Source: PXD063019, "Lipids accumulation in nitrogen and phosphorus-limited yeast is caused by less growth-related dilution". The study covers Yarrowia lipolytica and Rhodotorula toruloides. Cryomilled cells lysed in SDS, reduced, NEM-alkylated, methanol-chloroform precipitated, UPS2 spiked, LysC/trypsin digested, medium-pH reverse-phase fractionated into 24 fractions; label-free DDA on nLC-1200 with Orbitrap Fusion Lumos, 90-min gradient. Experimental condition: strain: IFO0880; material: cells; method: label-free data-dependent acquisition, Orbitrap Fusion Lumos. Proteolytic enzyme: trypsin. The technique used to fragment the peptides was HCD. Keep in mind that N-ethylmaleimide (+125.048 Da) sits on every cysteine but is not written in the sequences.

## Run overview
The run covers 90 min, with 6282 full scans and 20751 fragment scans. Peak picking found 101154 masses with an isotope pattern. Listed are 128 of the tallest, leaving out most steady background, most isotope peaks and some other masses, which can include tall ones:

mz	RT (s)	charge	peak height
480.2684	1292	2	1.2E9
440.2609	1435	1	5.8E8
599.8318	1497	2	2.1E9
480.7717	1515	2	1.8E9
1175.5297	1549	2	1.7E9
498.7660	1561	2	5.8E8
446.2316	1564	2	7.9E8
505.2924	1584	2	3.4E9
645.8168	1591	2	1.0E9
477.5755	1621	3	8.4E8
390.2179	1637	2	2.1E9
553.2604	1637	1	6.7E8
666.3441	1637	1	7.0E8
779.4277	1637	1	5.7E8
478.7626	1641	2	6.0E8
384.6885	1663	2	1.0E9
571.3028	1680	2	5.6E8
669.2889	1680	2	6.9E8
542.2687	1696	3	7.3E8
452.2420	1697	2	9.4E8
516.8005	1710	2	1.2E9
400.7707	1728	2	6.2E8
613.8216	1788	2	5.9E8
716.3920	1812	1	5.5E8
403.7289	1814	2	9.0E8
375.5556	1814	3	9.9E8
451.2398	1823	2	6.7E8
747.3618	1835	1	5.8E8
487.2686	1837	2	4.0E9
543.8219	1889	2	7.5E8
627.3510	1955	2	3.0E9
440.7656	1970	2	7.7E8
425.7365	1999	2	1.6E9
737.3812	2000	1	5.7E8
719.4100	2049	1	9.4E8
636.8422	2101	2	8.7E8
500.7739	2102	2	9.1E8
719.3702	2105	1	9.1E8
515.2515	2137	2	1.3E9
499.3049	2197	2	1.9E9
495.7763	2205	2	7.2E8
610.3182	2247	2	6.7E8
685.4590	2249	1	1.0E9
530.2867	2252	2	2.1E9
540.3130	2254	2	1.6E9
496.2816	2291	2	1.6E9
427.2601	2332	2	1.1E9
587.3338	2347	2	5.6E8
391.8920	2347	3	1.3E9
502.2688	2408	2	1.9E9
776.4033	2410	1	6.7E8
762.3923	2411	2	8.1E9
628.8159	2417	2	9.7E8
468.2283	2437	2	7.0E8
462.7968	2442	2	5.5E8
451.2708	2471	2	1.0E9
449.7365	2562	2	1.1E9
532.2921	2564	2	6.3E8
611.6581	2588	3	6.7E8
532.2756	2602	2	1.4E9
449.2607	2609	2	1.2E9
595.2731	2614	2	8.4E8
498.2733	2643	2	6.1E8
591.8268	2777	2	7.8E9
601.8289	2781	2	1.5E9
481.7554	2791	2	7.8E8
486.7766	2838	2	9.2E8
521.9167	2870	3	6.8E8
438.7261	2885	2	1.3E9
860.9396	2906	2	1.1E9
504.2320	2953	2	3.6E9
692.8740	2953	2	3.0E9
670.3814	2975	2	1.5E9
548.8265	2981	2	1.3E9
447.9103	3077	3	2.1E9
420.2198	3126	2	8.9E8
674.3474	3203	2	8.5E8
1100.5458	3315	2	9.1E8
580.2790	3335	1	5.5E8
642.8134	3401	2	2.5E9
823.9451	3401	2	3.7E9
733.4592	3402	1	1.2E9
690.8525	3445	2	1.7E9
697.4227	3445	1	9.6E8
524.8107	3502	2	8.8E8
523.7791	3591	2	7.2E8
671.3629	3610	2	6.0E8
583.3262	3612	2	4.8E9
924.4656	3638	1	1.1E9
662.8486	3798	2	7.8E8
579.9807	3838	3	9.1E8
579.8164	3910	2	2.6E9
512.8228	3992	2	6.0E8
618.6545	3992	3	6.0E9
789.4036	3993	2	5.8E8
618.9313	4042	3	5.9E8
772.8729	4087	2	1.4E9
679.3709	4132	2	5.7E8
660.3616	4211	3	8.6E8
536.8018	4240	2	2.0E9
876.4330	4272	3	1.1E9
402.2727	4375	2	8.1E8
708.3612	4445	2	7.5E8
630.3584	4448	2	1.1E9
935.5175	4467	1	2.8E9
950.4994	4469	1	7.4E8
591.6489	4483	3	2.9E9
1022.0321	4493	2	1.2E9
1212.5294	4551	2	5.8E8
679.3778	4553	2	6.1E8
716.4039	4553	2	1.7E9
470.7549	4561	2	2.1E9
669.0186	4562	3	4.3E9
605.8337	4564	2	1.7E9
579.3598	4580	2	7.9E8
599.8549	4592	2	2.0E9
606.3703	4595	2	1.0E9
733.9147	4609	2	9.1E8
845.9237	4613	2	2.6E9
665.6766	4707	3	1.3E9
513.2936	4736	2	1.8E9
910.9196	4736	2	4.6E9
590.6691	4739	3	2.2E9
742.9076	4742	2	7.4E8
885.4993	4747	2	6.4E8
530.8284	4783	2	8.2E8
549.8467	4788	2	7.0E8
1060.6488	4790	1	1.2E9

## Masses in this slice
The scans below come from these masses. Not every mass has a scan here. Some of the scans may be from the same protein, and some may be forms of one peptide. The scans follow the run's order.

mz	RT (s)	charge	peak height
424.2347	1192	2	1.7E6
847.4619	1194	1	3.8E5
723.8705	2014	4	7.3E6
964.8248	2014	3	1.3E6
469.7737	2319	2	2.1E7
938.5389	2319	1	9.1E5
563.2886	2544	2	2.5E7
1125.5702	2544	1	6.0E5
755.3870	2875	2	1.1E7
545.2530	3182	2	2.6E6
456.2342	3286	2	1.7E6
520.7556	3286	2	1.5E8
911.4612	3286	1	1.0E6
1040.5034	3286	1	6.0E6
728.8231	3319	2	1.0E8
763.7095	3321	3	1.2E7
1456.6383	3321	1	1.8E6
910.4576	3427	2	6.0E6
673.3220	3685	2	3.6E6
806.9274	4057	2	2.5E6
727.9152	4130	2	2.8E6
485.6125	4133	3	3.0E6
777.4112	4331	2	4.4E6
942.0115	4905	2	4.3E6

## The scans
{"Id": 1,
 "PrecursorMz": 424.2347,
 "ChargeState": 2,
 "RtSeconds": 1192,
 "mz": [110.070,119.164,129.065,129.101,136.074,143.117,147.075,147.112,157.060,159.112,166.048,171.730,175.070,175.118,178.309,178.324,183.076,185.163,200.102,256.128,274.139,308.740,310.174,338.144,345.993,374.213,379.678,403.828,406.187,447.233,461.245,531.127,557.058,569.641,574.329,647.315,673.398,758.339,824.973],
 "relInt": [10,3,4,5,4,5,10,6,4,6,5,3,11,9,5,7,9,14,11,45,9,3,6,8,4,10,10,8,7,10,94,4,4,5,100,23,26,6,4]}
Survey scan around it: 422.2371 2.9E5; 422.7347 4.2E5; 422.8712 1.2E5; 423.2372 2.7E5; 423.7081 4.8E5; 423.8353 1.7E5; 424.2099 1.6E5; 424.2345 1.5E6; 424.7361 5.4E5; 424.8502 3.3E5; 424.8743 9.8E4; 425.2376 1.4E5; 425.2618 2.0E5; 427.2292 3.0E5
Peak labels: 147.075 (a(2)), 157.060 (b(2)-H2O), 175.070 (b(2)), 175.118 (y(1)), 200.102 (internal-AQ), 256.128 (b(3)-H2O), 274.139 (b(3)), 374.213 (y(3)), 461.245 (y(4)), 574.329 (y(5)), 673.398 (y(6))
Matches:
* SSVISAQR (99%)

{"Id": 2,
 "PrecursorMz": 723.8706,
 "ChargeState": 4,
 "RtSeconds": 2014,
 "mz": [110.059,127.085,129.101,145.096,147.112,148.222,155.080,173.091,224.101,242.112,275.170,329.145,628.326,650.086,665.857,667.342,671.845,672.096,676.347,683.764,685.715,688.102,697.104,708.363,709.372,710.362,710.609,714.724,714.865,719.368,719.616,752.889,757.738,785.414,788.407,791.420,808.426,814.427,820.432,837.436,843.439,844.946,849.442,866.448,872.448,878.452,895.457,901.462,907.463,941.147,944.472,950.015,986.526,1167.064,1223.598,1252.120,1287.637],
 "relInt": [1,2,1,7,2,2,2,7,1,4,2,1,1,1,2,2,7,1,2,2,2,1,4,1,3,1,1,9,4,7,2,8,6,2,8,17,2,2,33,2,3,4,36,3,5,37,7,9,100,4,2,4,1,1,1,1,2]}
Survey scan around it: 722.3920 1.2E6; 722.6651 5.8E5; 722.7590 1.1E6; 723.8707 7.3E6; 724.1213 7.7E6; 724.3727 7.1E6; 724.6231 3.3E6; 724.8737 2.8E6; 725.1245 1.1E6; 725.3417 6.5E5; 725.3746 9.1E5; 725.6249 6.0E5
Peak labels: 129.101 (y(1)-H2O), 145.096 (a(2)), 147.112 (y(1)), 155.080 (b(2)-H2O), 173.091 (b(2)), 242.112 (b(3)-H2O), 275.170 (y(3)), 329.145 (b(4)-H2O), 665.857 (y(14)^2), 685.715 (y(21)^3), 709.372 (y(15)^2), 714.724 (y(22)^3), 719.368 (precursor-H2O^4), 719.616 (precursor-NH3^4), 752.889 (y(16)^2), 757.738 (y(23)^3), 788.407 (y(17)^2), 791.420 (y(24)^3), 820.432 (y(25)^3), 844.946 (y(18)^2), 849.442 (y(26)^3), 872.448 (y(10)-NH3), 878.452 (y(27)^3), 907.463 (y(28)^3), 941.147 (y(29)^3), 950.015 (y(20)^2), 986.526 (y(11))
Matches:
* ATSSSSTESRPILASSTSRPTQGGTGIGAK (99%)

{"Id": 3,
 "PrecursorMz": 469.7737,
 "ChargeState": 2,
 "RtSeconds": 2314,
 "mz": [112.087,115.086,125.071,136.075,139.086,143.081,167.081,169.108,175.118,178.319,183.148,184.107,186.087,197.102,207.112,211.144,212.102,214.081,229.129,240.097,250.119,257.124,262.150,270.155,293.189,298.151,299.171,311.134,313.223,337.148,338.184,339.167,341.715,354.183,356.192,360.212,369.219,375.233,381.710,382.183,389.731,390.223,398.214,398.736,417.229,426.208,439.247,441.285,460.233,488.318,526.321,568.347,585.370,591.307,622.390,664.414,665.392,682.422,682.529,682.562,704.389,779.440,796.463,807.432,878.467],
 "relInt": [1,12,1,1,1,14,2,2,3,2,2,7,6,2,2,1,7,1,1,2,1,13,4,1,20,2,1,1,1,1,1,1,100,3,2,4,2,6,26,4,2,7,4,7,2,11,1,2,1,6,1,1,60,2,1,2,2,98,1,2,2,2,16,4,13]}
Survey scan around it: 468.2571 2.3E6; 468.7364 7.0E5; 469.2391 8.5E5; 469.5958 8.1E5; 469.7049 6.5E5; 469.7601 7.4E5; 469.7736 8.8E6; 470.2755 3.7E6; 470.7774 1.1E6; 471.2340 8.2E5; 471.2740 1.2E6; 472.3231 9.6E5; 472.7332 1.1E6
Peak labels: 112.087 (imm R-NH3), 115.086 (a(2)), 125.071 (b(2)-H2O), 143.081 (b(2)), 175.118 (y(1)), 183.148 (internal-PL-CO), 184.107 (internal-NP-CO), 186.087 (internal-AN), 211.144 (internal-PL), 212.102 (internal-NP), 229.129 (a(3)), 240.097 (b(3)-NH3), 257.124 (b(3)), 262.150 (y(2)), 293.189 (y(5)^2), 337.148 (b(4)-NH3), 341.715 (y(6)^2), 375.233 (y(3)), 389.731 (y(7)-H2O^2), 390.223 (y(7)-NH3^2), 398.736 (y(7)^2), 488.318 (y(4)), 568.347 (y(5)-NH3), 585.370 (y(5)), 664.414 (y(6)-H2O), 665.392 (y(6)-NH3), 682.422 (y(6)), 779.440 (y(7)-NH3), 796.463 (y(7))
Matches:
* AANPPLLSR (99%)

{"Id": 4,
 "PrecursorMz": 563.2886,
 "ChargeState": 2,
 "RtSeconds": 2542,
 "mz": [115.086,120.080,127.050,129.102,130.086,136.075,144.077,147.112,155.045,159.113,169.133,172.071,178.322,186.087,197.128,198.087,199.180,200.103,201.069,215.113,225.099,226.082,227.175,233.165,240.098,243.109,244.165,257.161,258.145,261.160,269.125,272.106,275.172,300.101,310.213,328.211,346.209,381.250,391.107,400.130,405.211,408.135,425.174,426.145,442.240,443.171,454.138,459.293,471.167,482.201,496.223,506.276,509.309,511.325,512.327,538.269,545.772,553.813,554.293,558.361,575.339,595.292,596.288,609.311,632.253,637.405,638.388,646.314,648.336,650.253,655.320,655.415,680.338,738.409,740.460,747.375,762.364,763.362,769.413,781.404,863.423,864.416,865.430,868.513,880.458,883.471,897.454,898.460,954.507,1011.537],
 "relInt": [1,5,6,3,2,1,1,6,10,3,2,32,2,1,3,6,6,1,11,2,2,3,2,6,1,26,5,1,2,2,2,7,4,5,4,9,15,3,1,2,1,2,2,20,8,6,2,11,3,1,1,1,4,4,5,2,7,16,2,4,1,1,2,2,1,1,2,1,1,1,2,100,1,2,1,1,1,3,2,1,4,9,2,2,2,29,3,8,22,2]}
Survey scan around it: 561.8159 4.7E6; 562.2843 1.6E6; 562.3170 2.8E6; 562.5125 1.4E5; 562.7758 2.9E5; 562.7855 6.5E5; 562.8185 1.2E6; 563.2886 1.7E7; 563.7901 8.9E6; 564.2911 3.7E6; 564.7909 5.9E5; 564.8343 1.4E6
Peak labels: 129.102 (y(1)-H2O), 130.086 (y(1)-NH3), 144.077 (a(2)), 147.112 (y(1)), 155.045 (b(2)-NH3), 169.133 (internal-PV-CO), 172.071 (b(2)), 186.087 (internal-NA), 197.128 (internal-PV), 200.103 (internal-AQ), 215.113 (a(3)), 225.099 (b(3)-H2O), 226.082 (b(3)-NH3), 243.109 (b(3)), 257.161 (y(2)-H2O), 258.145 (y(2)-NH3), 272.106 (internal-AC-CO), 275.172 (y(2)), 300.101 (internal-AC), 310.213 (internal-PVI), 328.211 (y(6)^2), 346.209 (y(3)), 381.250 (internal-PVIA), 442.240 (y(7)^2), 443.171 (a(4)), 454.138 (b(4)-NH3), 459.293 (y(4)), 471.167 (b(4)), 496.223 (internal-ACPV), 509.309 (internal-PVIAQ), 538.269 (internal-CPVI), 558.361 (y(5)), 638.388 (y(6)-NH3), 655.415 (y(6)), 762.364 (b(7)-H2O), 883.471 (y(7)), 954.507 (y(8))
Matches:
* GNACPVIAQK (99%)

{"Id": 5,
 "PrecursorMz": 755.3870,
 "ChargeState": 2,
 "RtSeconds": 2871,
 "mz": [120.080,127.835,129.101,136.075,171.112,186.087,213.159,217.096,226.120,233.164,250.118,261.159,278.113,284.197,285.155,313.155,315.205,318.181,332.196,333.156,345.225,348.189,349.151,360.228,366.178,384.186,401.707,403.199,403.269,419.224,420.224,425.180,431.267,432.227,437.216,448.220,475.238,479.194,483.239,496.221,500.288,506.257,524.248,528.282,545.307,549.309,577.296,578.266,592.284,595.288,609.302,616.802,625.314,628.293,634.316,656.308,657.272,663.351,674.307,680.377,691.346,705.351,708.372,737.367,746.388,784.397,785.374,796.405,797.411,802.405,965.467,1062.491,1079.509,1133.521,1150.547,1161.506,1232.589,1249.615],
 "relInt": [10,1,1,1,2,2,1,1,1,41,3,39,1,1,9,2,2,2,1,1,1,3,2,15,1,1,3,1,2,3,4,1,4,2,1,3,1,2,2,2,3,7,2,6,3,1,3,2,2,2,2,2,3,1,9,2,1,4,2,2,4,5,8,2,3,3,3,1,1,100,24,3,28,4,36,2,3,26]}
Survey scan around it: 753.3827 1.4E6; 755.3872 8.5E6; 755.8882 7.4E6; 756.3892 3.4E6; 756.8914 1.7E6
Peak labels: 120.080 (imm F), 129.101 (y(1)-H2O), 136.075 (imm Y), 171.112 (internal-VA), 186.087 (internal-AN), 213.159 (internal-IV), 226.120 (internal-PAG), 233.164 (a(2)), 250.118 (internal-NY-CO), 261.159 (b(2)), 278.113 (internal-NY), 284.197 (internal-IVA), 285.155 (internal-VAN), 348.189 (y(3)), 349.151 (internal-ANY), 360.228 (b(3)), 384.186 (internal-PAGAS), 401.707 (y(9)^2), 403.269 (a(4)), 419.224 (y(4)), 431.267 (b(4)), 448.220 (internal-VANY), 483.239 (y(10)^2), 506.257 (y(5)), 528.282 (b(5)-NH3), 545.307 (b(5)), 577.296 (y(6)), 616.802 (y(13)-NH3^2), 625.314 (y(13)^2), 634.316 (y(7)), 680.377 (a(6)), 691.346 (b(6)-NH3), 705.351 (y(8)), 708.372 (b(6)), 746.388 (precursor-H2O^2), 784.397 (y(9)-H2O), 785.374 (y(9)-NH3), 802.405 (y(9)), 965.467 (y(10)), 1062.491 (y(11)-NH3), 1079.509 (y(11)), 1133.521 (y(12)-NH3), 1150.547 (y(12)), 1232.589 (b(13)-NH3), 1249.615 (b(13))
Matches:
* FIVANYPAGASASNK (99%)

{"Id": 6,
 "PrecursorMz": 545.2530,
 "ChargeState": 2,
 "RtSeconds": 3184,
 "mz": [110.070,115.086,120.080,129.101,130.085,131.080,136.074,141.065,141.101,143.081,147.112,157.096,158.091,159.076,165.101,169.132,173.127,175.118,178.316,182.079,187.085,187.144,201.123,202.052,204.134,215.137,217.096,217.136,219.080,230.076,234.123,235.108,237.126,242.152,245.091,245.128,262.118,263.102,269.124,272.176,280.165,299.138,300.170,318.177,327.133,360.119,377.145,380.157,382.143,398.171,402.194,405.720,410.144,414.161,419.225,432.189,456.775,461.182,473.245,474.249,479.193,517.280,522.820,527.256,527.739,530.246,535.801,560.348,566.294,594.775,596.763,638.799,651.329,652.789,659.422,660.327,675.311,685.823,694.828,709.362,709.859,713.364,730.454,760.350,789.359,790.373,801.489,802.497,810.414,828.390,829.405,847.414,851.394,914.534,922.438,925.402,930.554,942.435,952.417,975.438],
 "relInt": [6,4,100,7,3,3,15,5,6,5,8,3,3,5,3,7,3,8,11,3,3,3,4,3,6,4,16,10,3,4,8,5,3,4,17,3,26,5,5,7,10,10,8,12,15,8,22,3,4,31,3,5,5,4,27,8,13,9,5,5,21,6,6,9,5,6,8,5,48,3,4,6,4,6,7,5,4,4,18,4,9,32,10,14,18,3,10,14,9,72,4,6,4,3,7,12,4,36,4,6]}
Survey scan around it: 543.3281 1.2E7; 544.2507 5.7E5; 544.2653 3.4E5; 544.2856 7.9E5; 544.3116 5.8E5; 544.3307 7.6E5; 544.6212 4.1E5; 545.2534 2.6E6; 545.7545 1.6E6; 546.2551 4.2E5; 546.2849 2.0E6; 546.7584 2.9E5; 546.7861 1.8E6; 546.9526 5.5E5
Peak labels: 120.080 (imm F), 129.101 (y(1)-H2O), 130.085 (y(1)-NH3), 147.112 (y(1)), 204.134 (y(2)), 230.076 (internal-ND), 234.123 (a(2)), 235.108 (internal-DF-CO), 245.091 (b(2)-NH3), 262.118 (b(2)), 263.102 (internal-DF), 318.177 (y(3)), 360.119 (b(3)-NH3), 377.145 (b(3)), 402.194 (y(4)-NH3), 419.225 (y(4)), 566.294 (y(5)), 713.364 (y(6)), 828.390 (y(7)), 942.435 (y(8))
Matches:
* FNDFFTNGK (99%)

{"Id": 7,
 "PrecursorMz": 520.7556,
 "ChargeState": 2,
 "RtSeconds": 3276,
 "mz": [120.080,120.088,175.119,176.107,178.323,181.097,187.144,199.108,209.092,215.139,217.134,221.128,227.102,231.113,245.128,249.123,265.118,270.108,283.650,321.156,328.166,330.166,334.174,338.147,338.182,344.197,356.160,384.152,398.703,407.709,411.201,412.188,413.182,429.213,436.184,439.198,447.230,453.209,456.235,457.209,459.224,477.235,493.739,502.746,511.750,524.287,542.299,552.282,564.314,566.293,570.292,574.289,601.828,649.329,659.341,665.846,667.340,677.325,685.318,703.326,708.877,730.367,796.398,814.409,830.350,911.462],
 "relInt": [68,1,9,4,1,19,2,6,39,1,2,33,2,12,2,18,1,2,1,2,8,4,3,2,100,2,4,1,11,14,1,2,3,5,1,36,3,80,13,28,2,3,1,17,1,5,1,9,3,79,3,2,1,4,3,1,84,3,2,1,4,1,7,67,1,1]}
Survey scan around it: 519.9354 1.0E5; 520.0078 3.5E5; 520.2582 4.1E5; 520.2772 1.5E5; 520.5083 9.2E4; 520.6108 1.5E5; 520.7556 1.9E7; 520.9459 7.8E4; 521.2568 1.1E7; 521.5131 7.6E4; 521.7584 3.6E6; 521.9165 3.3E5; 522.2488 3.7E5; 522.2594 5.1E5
Peak labels: 120.080 (imm F), 175.119 (y(1)), 187.144 (internal-TL-CO), 199.108 (a(2)), 209.092 (b(2)-H2O), 215.139 (internal-TL), 217.134 (internal-PF-CO), 221.128 (internal-FT-CO), 227.102 (b(2)), 231.113 (internal-FT-H2O), 245.128 (internal-PF), 249.123 (internal-FT), 283.650 (y(4)^2), 321.156 (y(2)-NH3), 330.166 (internal-TLD), 334.174 (y(5)^2), 338.182 (y(2)), 356.160 (b(3)-H2O), 398.703 (y(6)-H2O^2), 407.709 (y(6)^2), 436.184 (y(3)-NH3), 447.230 (y(7)-H2O^2), 453.209 (y(3)), 456.235 (y(7)^2), 457.209 (b(4)-H2O), 477.235 (internal-FTLD), 511.750 (precursor-H2O^2), 566.293 (y(4)), 570.292 (b(5)-H2O), 574.289 (internal-PFTLD), 649.329 (y(5)-H2O), 667.340 (y(5)), 685.318 (b(6)-H2O), 703.326 (b(6)), 796.398 (y(6)-H2O), 814.409 (y(6)), 911.462 (y(7))
Matches:
* EPFTLDYR (99%)

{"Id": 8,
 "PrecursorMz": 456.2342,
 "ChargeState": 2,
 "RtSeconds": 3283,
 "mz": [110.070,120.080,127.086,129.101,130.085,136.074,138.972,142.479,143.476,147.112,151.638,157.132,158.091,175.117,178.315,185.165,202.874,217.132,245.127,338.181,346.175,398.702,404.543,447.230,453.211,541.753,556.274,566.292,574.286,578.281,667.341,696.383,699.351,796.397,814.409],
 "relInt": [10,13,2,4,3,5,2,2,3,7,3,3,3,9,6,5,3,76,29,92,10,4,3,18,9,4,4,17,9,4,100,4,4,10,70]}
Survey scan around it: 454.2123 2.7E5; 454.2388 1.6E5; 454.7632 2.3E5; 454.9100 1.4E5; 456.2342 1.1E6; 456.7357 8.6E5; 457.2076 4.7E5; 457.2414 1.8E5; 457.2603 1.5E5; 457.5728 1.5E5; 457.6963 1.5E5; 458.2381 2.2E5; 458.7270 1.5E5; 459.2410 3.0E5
Against scan 7, this peptide measures about 129.04 Da lighter. The two peak together, so the shorter may have broken off the longer in the ion source. The peaks in common include that scan's y(1), y(2), y(3), y(4), y(5) and y(6). Moved by the same mass: scan 7's b(6) to 574.286 (b(5) here).
Peak labels: 120.080 (imm F), 136.074 (imm Y), 158.091 (y(1)-NH3), 175.117 (y(1)), 217.132 (a(2)), 245.127 (b(2)), 338.181 (y(2)), 346.175 (b(3)), 398.702 (y(6)-H2O^2), 447.230 (precursor-H2O^2), 453.211 (y(3)), 556.274 (b(5)-H2O), 566.292 (y(4)), 574.286 (b(5)), 667.341 (y(5)), 796.397 (y(6)-H2O), 814.409 (y(6))
Matches:
* PFTLDYR (99%)

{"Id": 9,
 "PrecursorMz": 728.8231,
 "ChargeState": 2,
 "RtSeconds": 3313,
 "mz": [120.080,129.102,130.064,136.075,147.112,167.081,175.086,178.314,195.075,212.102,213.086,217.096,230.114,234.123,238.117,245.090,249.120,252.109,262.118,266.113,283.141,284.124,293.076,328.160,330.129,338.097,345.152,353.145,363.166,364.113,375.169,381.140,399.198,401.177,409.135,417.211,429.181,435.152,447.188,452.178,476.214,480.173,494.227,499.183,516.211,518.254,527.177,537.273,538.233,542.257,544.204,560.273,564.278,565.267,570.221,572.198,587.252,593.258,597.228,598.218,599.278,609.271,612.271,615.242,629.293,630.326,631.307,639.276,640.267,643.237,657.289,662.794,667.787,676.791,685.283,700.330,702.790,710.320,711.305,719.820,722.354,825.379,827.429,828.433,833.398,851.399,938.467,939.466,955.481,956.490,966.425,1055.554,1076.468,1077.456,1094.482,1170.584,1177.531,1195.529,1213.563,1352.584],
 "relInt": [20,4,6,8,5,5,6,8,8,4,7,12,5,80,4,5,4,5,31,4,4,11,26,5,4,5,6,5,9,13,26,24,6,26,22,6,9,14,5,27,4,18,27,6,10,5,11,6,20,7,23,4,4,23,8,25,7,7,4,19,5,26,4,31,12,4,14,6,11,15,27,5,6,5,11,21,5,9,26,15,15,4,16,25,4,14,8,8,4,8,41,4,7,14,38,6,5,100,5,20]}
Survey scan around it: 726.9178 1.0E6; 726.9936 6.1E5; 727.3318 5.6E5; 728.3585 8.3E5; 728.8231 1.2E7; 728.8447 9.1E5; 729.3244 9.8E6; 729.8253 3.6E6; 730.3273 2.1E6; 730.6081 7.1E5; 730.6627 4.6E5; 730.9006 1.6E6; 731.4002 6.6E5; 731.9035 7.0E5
Peak labels: 120.080 (imm F), 129.102 (y(1)-H2O), 136.075 (imm Y), 147.112 (y(1)), 234.123 (a(2)), 245.090 (b(2)-NH3), 262.118 (b(2)), 345.152 (b(3)-H2O), 363.166 (b(3)), 375.169 (y(2)), 538.233 (y(3)), 609.271 (y(4)), 662.794 (y(10)-H2O^2), 719.820 (precursor-H2O^2), 722.354 (y(5)), 851.399 (y(6)), 966.425 (y(7)), 1076.468 (y(8)-H2O), 1077.456 (y(8)-NH3), 1094.482 (y(8)), 1195.529 (y(9))
Matches:
* NFTQDEIAYCK (99%)

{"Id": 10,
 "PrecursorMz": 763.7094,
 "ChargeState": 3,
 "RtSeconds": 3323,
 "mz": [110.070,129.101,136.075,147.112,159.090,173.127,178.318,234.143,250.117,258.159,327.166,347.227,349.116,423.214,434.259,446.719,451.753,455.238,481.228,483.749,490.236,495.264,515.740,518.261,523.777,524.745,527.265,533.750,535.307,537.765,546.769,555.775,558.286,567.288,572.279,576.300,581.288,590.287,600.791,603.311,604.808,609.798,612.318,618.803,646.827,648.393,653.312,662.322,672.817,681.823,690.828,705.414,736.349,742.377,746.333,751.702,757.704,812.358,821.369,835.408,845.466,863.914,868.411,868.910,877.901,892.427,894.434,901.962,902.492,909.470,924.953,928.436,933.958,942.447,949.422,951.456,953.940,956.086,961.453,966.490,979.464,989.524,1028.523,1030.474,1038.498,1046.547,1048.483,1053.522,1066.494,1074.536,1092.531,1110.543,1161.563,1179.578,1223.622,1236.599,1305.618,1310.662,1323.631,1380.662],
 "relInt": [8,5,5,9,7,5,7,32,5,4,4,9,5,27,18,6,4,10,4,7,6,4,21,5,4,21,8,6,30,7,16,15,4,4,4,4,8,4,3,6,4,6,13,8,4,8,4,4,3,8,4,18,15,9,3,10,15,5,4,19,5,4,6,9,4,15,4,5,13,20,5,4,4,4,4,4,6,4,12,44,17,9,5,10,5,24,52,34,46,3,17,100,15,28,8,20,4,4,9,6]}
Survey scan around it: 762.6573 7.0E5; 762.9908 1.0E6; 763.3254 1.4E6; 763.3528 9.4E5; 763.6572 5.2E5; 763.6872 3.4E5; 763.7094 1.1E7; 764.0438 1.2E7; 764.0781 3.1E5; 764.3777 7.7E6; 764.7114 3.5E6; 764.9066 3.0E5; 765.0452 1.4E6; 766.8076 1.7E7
Peak labels: 110.070 (imm H), 129.101 (y(1)-H2O), 147.112 (y(1)), 159.090 (imm W), 234.143 (y(2)), 258.159 (a(2)), 347.227 (y(3)), 349.116 (internal-GSGM[+15.9949]), 423.214 (b(3)), 434.259 (y(4)), 446.719 (b(8)^2), 451.753 (y(10)-CH4SO^2), 455.238 (y(9)^2), 481.228 (b(9)-H2O^2), 483.749 (y(10)^2), 490.236 (b(9)^2), 495.264 (y(11)-CH4SO^2), 518.261 (y(11)-H2O^2), 523.777 (y(12)-CH4SO^2), 524.745 (b(10)-H2O^2), 527.265 (y(11)^2), 533.750 (b(10)^2), 535.307 (y(5)), 546.769 (y(12)-H2O^2), 555.775 (y(12)^2), 581.288 (b(11)-H2O^2), 590.287 (b(11)^2), 603.311 (y(13)-H2O^2), 609.798 (b(12)-H2O^2), 612.318 (y(13)^2), 618.803 (b(12)^2), 646.827 (y(14)-H2O^2), 648.393 (y(6)), 653.312 (b(13)-H2O^2), 662.322 (b(13)^2), 681.823 (b(14)-H2O^2), 690.828 (b(14)^2), 705.414 (y(7)), 742.377 (precursor-CH4SO^3), 757.704 (precursor-H2O^3), 812.358 (b(17)-H2O^2), 821.369 (b(17)^2), 835.408 (b(7)), 845.466 (y(9)-CH4SO), 868.910 (b(18)-H2O^2), 892.427 (b(8)), 901.962 (y(20)-CH4SO^2), 902.492 (y(10)-CH4SO), 909.470 (y(9)), 924.953 (y(20)-H2O^2), 928.436 (b(19)^2), 933.958 (y(20)^2), 961.453 (b(9)-H2O), 966.490 (y(10)), 979.464 (b(9)), 989.524 (y(11)-CH4SO), 1038.498 (a(10)), 1046.547 (y(12)-CH4SO), 1048.483 (b(10)-H2O), 1053.522 (y(11)), 1066.494 (b(10)), 1092.531 (y(12)-H2O), 1110.543 (y(12)), 1161.563 (b(11)-H2O), 1179.578 (b(11)), 1223.622 (y(13)), 1236.599 (b(12)), 1305.618 (b(13)-H2O), 1310.662 (y(14)), 1323.631 (b(13)), 1380.662 (b(14))
Matches:
* WVHPSEVGSSLGSGM[+15.9949]GGITSISK (98%)

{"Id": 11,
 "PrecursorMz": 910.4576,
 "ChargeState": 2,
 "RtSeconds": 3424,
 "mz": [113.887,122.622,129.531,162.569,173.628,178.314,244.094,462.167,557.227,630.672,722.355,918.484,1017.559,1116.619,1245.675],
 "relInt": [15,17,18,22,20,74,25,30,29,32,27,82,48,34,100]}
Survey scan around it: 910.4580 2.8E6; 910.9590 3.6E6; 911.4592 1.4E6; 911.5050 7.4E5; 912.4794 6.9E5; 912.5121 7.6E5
Peak labels: 244.094 (internal-QD), 462.167 (b(4)), 918.484 (y(9)), 1017.559 (y(10)), 1116.619 (y(11)), 1245.675 (y(12))
Matches:
* SMQDIEVVSTSQGPTIK (90%)

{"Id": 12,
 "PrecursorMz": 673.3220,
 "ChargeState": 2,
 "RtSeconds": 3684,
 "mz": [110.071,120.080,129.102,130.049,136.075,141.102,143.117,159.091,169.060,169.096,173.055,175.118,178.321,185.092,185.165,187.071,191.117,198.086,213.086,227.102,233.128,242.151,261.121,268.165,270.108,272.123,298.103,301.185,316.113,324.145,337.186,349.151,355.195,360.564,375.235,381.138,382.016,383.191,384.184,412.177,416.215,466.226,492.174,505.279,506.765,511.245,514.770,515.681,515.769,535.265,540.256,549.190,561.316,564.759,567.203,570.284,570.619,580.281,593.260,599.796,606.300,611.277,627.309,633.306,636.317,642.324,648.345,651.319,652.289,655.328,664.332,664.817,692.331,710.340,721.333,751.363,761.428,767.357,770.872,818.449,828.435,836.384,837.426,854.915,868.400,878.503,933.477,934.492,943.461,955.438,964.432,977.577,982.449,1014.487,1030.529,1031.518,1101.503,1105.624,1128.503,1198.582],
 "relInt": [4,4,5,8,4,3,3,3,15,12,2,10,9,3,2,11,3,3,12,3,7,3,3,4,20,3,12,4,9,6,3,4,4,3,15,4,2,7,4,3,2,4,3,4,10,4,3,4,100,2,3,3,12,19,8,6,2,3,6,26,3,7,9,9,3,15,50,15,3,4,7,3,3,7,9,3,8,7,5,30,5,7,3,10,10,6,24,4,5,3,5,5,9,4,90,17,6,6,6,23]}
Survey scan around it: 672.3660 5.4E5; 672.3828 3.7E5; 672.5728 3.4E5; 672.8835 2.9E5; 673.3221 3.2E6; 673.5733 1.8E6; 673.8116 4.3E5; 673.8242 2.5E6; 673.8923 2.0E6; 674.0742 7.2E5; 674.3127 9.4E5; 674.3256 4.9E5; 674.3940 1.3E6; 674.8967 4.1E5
Peak labels: 159.091 (imm W), 169.060 (b(2)-H2O), 173.055 (internal-DG), 175.118 (y(1)), 185.092 (internal-PD-CO), 187.071 (b(2)), 213.086 (internal-PD), 227.102 (internal-EP), 270.108 (internal-PDG), 298.103 (b(3)-H2O), 316.113 (b(3)), 375.235 (y(3)), 383.191 (internal-PDGL), 506.765 (y(9)-H2O^2), 515.769 (y(9)^2), 561.316 (y(4)), 567.203 (b(6)-H2O), 599.796 (y(11)-H2O^2), 648.345 (y(5)), 761.428 (y(6)), 818.449 (y(7)), 933.477 (y(8)), 1030.529 (y(9)), 1198.582 (y(11)-H2O)
Matches:
* EGEPDGLSWSIR (99%)

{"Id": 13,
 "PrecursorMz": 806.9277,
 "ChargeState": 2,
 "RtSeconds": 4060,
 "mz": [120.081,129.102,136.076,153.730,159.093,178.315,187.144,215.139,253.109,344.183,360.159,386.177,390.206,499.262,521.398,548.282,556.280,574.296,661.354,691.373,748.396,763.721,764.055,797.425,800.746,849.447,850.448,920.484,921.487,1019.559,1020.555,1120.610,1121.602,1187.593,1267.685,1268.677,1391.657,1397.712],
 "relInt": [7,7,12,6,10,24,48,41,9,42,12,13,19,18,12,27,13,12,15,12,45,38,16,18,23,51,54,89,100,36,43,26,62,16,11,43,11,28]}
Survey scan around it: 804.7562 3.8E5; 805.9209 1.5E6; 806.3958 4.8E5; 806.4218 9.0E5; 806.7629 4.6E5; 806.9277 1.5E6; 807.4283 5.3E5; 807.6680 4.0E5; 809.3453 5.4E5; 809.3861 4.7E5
Peak labels: 120.081 (imm F), 187.144 (a(2)), 215.139 (b(2)), 344.183 (b(3)), 390.206 (y(3)), 548.282 (y(5)), 574.296 (b(5)-H2O), 661.354 (y(6)), 691.373 (b(6)), 748.396 (y(7)), 797.425 (precursor-NH3^2), 849.447 (y(8)), 850.448 (y(8) 13C), 920.484 (y(9)), 921.487 (y(9) 13C), 1019.559 (y(10)), 1020.555 (y(10) 13C), 1120.610 (y(11)), 1267.685 (y(12))
Matches:
* TLEFTVATSLASSQR as its M+2 isotope (99%)

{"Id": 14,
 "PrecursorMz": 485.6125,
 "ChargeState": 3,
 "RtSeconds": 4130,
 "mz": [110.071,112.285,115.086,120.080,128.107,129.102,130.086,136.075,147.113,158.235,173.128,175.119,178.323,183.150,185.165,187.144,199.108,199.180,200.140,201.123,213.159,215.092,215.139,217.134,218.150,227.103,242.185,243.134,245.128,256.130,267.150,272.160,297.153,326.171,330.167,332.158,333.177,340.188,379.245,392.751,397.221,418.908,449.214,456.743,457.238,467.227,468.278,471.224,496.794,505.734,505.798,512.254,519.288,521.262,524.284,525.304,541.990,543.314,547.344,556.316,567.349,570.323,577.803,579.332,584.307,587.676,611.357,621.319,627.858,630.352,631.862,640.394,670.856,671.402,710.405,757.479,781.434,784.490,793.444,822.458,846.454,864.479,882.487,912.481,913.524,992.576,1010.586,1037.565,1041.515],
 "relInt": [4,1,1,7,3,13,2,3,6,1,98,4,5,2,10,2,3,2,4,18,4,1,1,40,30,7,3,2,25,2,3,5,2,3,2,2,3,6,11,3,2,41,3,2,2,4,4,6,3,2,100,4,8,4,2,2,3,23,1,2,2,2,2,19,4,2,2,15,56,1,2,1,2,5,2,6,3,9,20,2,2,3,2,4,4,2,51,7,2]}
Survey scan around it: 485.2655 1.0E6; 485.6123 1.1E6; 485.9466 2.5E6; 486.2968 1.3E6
Peak labels: 120.080 (imm F), 129.102 (y(1)-H2O), 130.086 (y(1)-NH3), 147.113 (y(1)), 173.128 (a(2)), 199.108 (internal-PE-CO), 200.140 (y(2)-H2O), 201.123 (b(2)), 215.139 (internal-EL-CO), 217.134 (internal-PF-CO), 218.150 (y(2)), 227.103 (internal-PE), 242.185 (internal-LK), 243.134 (internal-EL), 245.128 (internal-PF), 272.160 (y(5)^2), 326.171 (internal-PID), 333.177 (y(3)), 340.188 (internal-PEL), 392.751 (y(7)^2), 418.908 (y(11)^3), 468.278 (internal-PELK), 471.224 (internal-PFPE), 496.794 (y(9)-H2O^2), 505.798 (y(9)^2), 524.284 (b(5)-H2O), 525.304 (y(5)-H2O), 543.314 (y(5)), 570.323 (y(10)-H2O^2), 579.332 (y(10)^2), 584.307 (internal-PFPEL), 627.858 (y(11)^2), 671.402 (y(6)), 784.490 (y(7)), 992.576 (y(9)-H2O), 1010.586 (y(9))
Matches:
* SLPFPELKPIDAK (99%)

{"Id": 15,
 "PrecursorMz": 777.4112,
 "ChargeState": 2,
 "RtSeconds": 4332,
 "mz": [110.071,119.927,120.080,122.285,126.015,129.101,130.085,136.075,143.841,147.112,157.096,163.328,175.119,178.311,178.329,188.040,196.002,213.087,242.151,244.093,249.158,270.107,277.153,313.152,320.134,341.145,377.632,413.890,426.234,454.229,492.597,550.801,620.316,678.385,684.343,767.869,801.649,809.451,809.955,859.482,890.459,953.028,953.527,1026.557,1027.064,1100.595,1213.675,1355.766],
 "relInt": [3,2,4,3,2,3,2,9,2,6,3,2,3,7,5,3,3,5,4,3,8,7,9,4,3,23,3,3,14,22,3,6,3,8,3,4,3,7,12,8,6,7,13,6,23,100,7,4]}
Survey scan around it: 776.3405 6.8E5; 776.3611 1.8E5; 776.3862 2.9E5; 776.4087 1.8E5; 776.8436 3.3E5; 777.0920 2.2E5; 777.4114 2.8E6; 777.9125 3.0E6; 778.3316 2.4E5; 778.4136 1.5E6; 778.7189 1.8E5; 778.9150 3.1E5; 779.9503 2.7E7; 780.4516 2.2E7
Peak labels: 175.119 (y(1)), 213.087 (b(2)), 242.151 (internal-GAL), 244.093 (internal-DGA), 270.107 (b(3)), 313.152 (a(4)), 341.145 (b(4)), 426.234 (a(5)), 454.229 (b(5)), 550.801 (y(10)^2), 890.459 (y(8)), 1100.595 (y(10)), 1213.675 (y(11))
Matches:
* PDGALPITDELASVR (90%)

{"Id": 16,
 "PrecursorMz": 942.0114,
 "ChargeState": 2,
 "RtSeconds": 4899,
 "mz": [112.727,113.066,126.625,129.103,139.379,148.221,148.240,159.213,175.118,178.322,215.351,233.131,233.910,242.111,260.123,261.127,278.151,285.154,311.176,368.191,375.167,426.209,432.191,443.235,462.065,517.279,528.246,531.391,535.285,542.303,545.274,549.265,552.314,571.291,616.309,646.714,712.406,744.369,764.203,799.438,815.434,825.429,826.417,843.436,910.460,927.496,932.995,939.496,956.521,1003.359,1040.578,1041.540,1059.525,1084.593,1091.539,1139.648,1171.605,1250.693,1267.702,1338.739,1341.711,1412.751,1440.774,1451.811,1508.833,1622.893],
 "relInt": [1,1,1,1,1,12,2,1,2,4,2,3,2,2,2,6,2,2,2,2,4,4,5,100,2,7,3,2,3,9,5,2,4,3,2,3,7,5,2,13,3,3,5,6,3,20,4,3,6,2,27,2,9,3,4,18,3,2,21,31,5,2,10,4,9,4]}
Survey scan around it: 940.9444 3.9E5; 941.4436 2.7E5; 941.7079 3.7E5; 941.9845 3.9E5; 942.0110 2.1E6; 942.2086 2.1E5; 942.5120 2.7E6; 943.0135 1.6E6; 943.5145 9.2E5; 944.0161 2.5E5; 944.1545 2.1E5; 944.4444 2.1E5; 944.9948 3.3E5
Peak labels: 175.118 (y(1)), 233.131 (a(2)), 261.127 (b(2)), 285.154 (internal-LNG), 368.191 (b(4)-CH4SO), 375.167 (b(3)), 426.209 (y(4)-NH3), 432.191 (b(4)), 443.235 (y(4)), 517.279 (a(5)), 528.246 (b(5)-NH3), 542.303 (y(5)), 545.274 (b(5)), 552.314 (b(6)-CH4SO), 616.309 (b(6)), 712.406 (y(7)), 744.369 (b(7)), 799.438 (y(8)), 825.429 (b(8)-H2O), 826.417 (b(8)-NH3), 843.436 (b(8)), 910.460 (y(9)-NH3), 927.496 (y(9)), 932.995 (precursor-H2O^2), 939.496 (b(9)-NH3), 956.521 (b(9)), 1040.578 (y(10)), 1139.648 (y(11)), 1171.605 (b(11)), 1250.693 (y(12)-NH3), 1267.702 (y(12)), 1338.739 (y(13)), 1341.711 (b(13)), 1440.774 (b(14)), 1451.811 (y(14)), 1508.833 (y(15)), 1622.893 (y(16))
Matches:
* M[+15.9949]LNGLAQVIQSGLVPGNR (99%)

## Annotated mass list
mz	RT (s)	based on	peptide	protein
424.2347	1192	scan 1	SSVISAQR	BY PROTMAP: gi|472581879|gb|EMS19594.1| checkpoint serine/threonine-protein kinase [Rhodosporidium toruloides NP11] gi|647402867|emb|CDR49069.1| RHTO0S22e02476g1_1 [Rhodosporidium toruloides] (A0A0K3CMT0)
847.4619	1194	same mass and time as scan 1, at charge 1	SSVISAQR	BY PROTMAP: gi|472581879|gb|EMS19594.1| checkpoint serine/threonine-protein kinase [Rhodosporidium toruloides NP11] gi|647402867|emb|CDR49069.1| RHTO0S22e02476g1_1 [Rhodosporidium toruloides] (A0A0K3CMT0)
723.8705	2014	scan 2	ATSSSSTESRPILASSTSRPTQGGTGIGAK	BY PROTMAP: gi|472581879|gb|EMS19594.1| checkpoint serine/threonine-protein kinase [Rhodosporidium toruloides NP11] gi|647402867|emb|CDR49069.1| RHTO0S22e02476g1_1 [Rhodosporidium toruloides] (A0A0K3CMT0)
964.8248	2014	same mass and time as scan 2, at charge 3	ATSSSSTESRPILASSTSRPTQGGTGIGAK	BY PROTMAP: gi|472581879|gb|EMS19594.1| checkpoint serine/threonine-protein kinase [Rhodosporidium toruloides NP11] gi|647402867|emb|CDR49069.1| RHTO0S22e02476g1_1 [Rhodosporidium toruloides] (A0A0K3CMT0)
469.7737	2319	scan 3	AANPPLLSR	BY PROTMAP: gi|472581879|gb|EMS19594.1| checkpoint serine/threonine-protein kinase [Rhodosporidium toruloides NP11] gi|647402867|emb|CDR49069.1| RHTO0S22e02476g1_1 [Rhodosporidium toruloides] (A0A0K3CMT0)
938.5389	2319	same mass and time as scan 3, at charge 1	AANPPLLSR	BY PROTMAP: gi|472581879|gb|EMS19594.1| checkpoint serine/threonine-protein kinase [Rhodosporidium toruloides NP11] gi|647402867|emb|CDR49069.1| RHTO0S22e02476g1_1 [Rhodosporidium toruloides] (A0A0K3CMT0)
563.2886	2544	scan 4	GNACPVIAQK	Fatty acid synthase subunit alpha (A0A0K3C4G6)
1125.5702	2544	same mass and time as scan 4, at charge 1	GNACPVIAQK	Fatty acid synthase subunit alpha (A0A0K3C4G6)
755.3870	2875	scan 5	FIVANYPAGASASNK	BY PROTMAP: gi|472581879|gb|EMS19594.1| checkpoint serine/threonine-protein kinase [Rhodosporidium toruloides NP11] gi|647402867|emb|CDR49069.1| RHTO0S22e02476g1_1 [Rhodosporidium toruloides] (A0A0K3CMT0)
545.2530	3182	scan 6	FNDFFTNGK	Fatty acid synthase subunit alpha (A0A0K3C4G6)
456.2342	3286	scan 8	PFTLDYR	RHTO0S08e06458g1_1 (A0A061B1X1)
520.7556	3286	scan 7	EPFTLDYR	RHTO0S08e06458g1_1 (A0A061B1X1)
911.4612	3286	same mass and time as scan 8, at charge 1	PFTLDYR	RHTO0S08e06458g1_1 (A0A061B1X1)
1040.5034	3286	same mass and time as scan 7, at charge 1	EPFTLDYR	RHTO0S08e06458g1_1 (A0A061B1X1)
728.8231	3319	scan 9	NFTQDEIAYCK	Fatty acid synthase subunit alpha (A0A0K3C4G6)
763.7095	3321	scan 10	WVHPSEVGSSLGSGM[+15.9949]GGITSISK	Fatty acid synthase subunit alpha (A0A0K3C4G6)
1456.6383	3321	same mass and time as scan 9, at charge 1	NFTQDEIAYCK	Fatty acid synthase subunit alpha (A0A0K3C4G6)
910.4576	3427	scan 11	SMQDIEVVSTSQGPTIK	Fatty acid synthase subunit alpha (A0A0K3C4G6)
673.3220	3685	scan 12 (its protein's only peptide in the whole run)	EGEPDGLSWSIR	BY PROTMAP: gi|472584695|gb|EMS22281.1| TPR domain containing protein [Rhodosporidium toruloides NP11] gi|647399198|emb|CDR43737.1| RHTO0S08e05094g1_1 [Rhodosporidium toruloides] (A0A0K3CIJ8) (rests on one peptide)
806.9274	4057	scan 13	TLEFTVATSLASSQR as its M+2 isotope	BY PROTMAP: gi|472581879|gb|EMS19594.1| checkpoint serine/threonine-protein kinase [Rhodosporidium toruloides NP11] gi|647402867|emb|CDR49069.1| RHTO0S22e02476g1_1 [Rhodosporidium toruloides] (A0A0K3CMT0)
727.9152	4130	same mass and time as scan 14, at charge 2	SLPFPELKPIDAK	Fatty acid synthase subunit alpha (A0A0K3C4G6)
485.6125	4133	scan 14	SLPFPELKPIDAK	Fatty acid synthase subunit alpha (A0A0K3C4G6)
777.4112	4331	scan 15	PDGALPITDELASVR	BY PROTMAP: gi|472581879|gb|EMS19594.1| checkpoint serine/threonine-protein kinase [Rhodosporidium toruloides NP11] gi|647402867|emb|CDR49069.1| RHTO0S22e02476g1_1 [Rhodosporidium toruloides] (A0A0K3CMT0)
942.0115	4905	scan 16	M[+15.9949]LNGLAQVIQSGLVPGNR	Fatty acid synthase subunit alpha (A0A0K3C4G6)

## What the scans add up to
- Scans 1, 2, 3, 5, 13 and 15: 6 peptides of BY PROTMAP: gi|472581879|gb|EMS19594.1| checkpoint serine/threonine-protein kinase [Rhodosporidium toruloides NP11] gi|647402867|emb|CDR49069.1| RHTO0S22e02476g1_1 [Rhodosporidium toruloides] (FGENESH: predicted gene_15.116, A0A0K3CMT0). These scans cover residues 109-123, 238-267, 904-918, 1105-1113, 1229-1236 and 1455-1469 of its 1501 residues.
- Scans 4, 6, 9, 10, 11, 14 and 16: 7 peptides of Fatty acid synthase subunit alpha (FGENESH: predicted gene_1.360, A0A0K3C4G6). These scans cover residues 2042-2054, 2288-2310, 2619-2628, 2642-2659, 2738-2746, 2833-2843 and 2876-2892 of its 2928 residues.
- Scans 7 and 8: 2 peptides of RHTO0S08e06458g1_1 (RHTO0S_08e06458g, A0A061B1X1). These scans cover residues 43-50 of its 103 residues.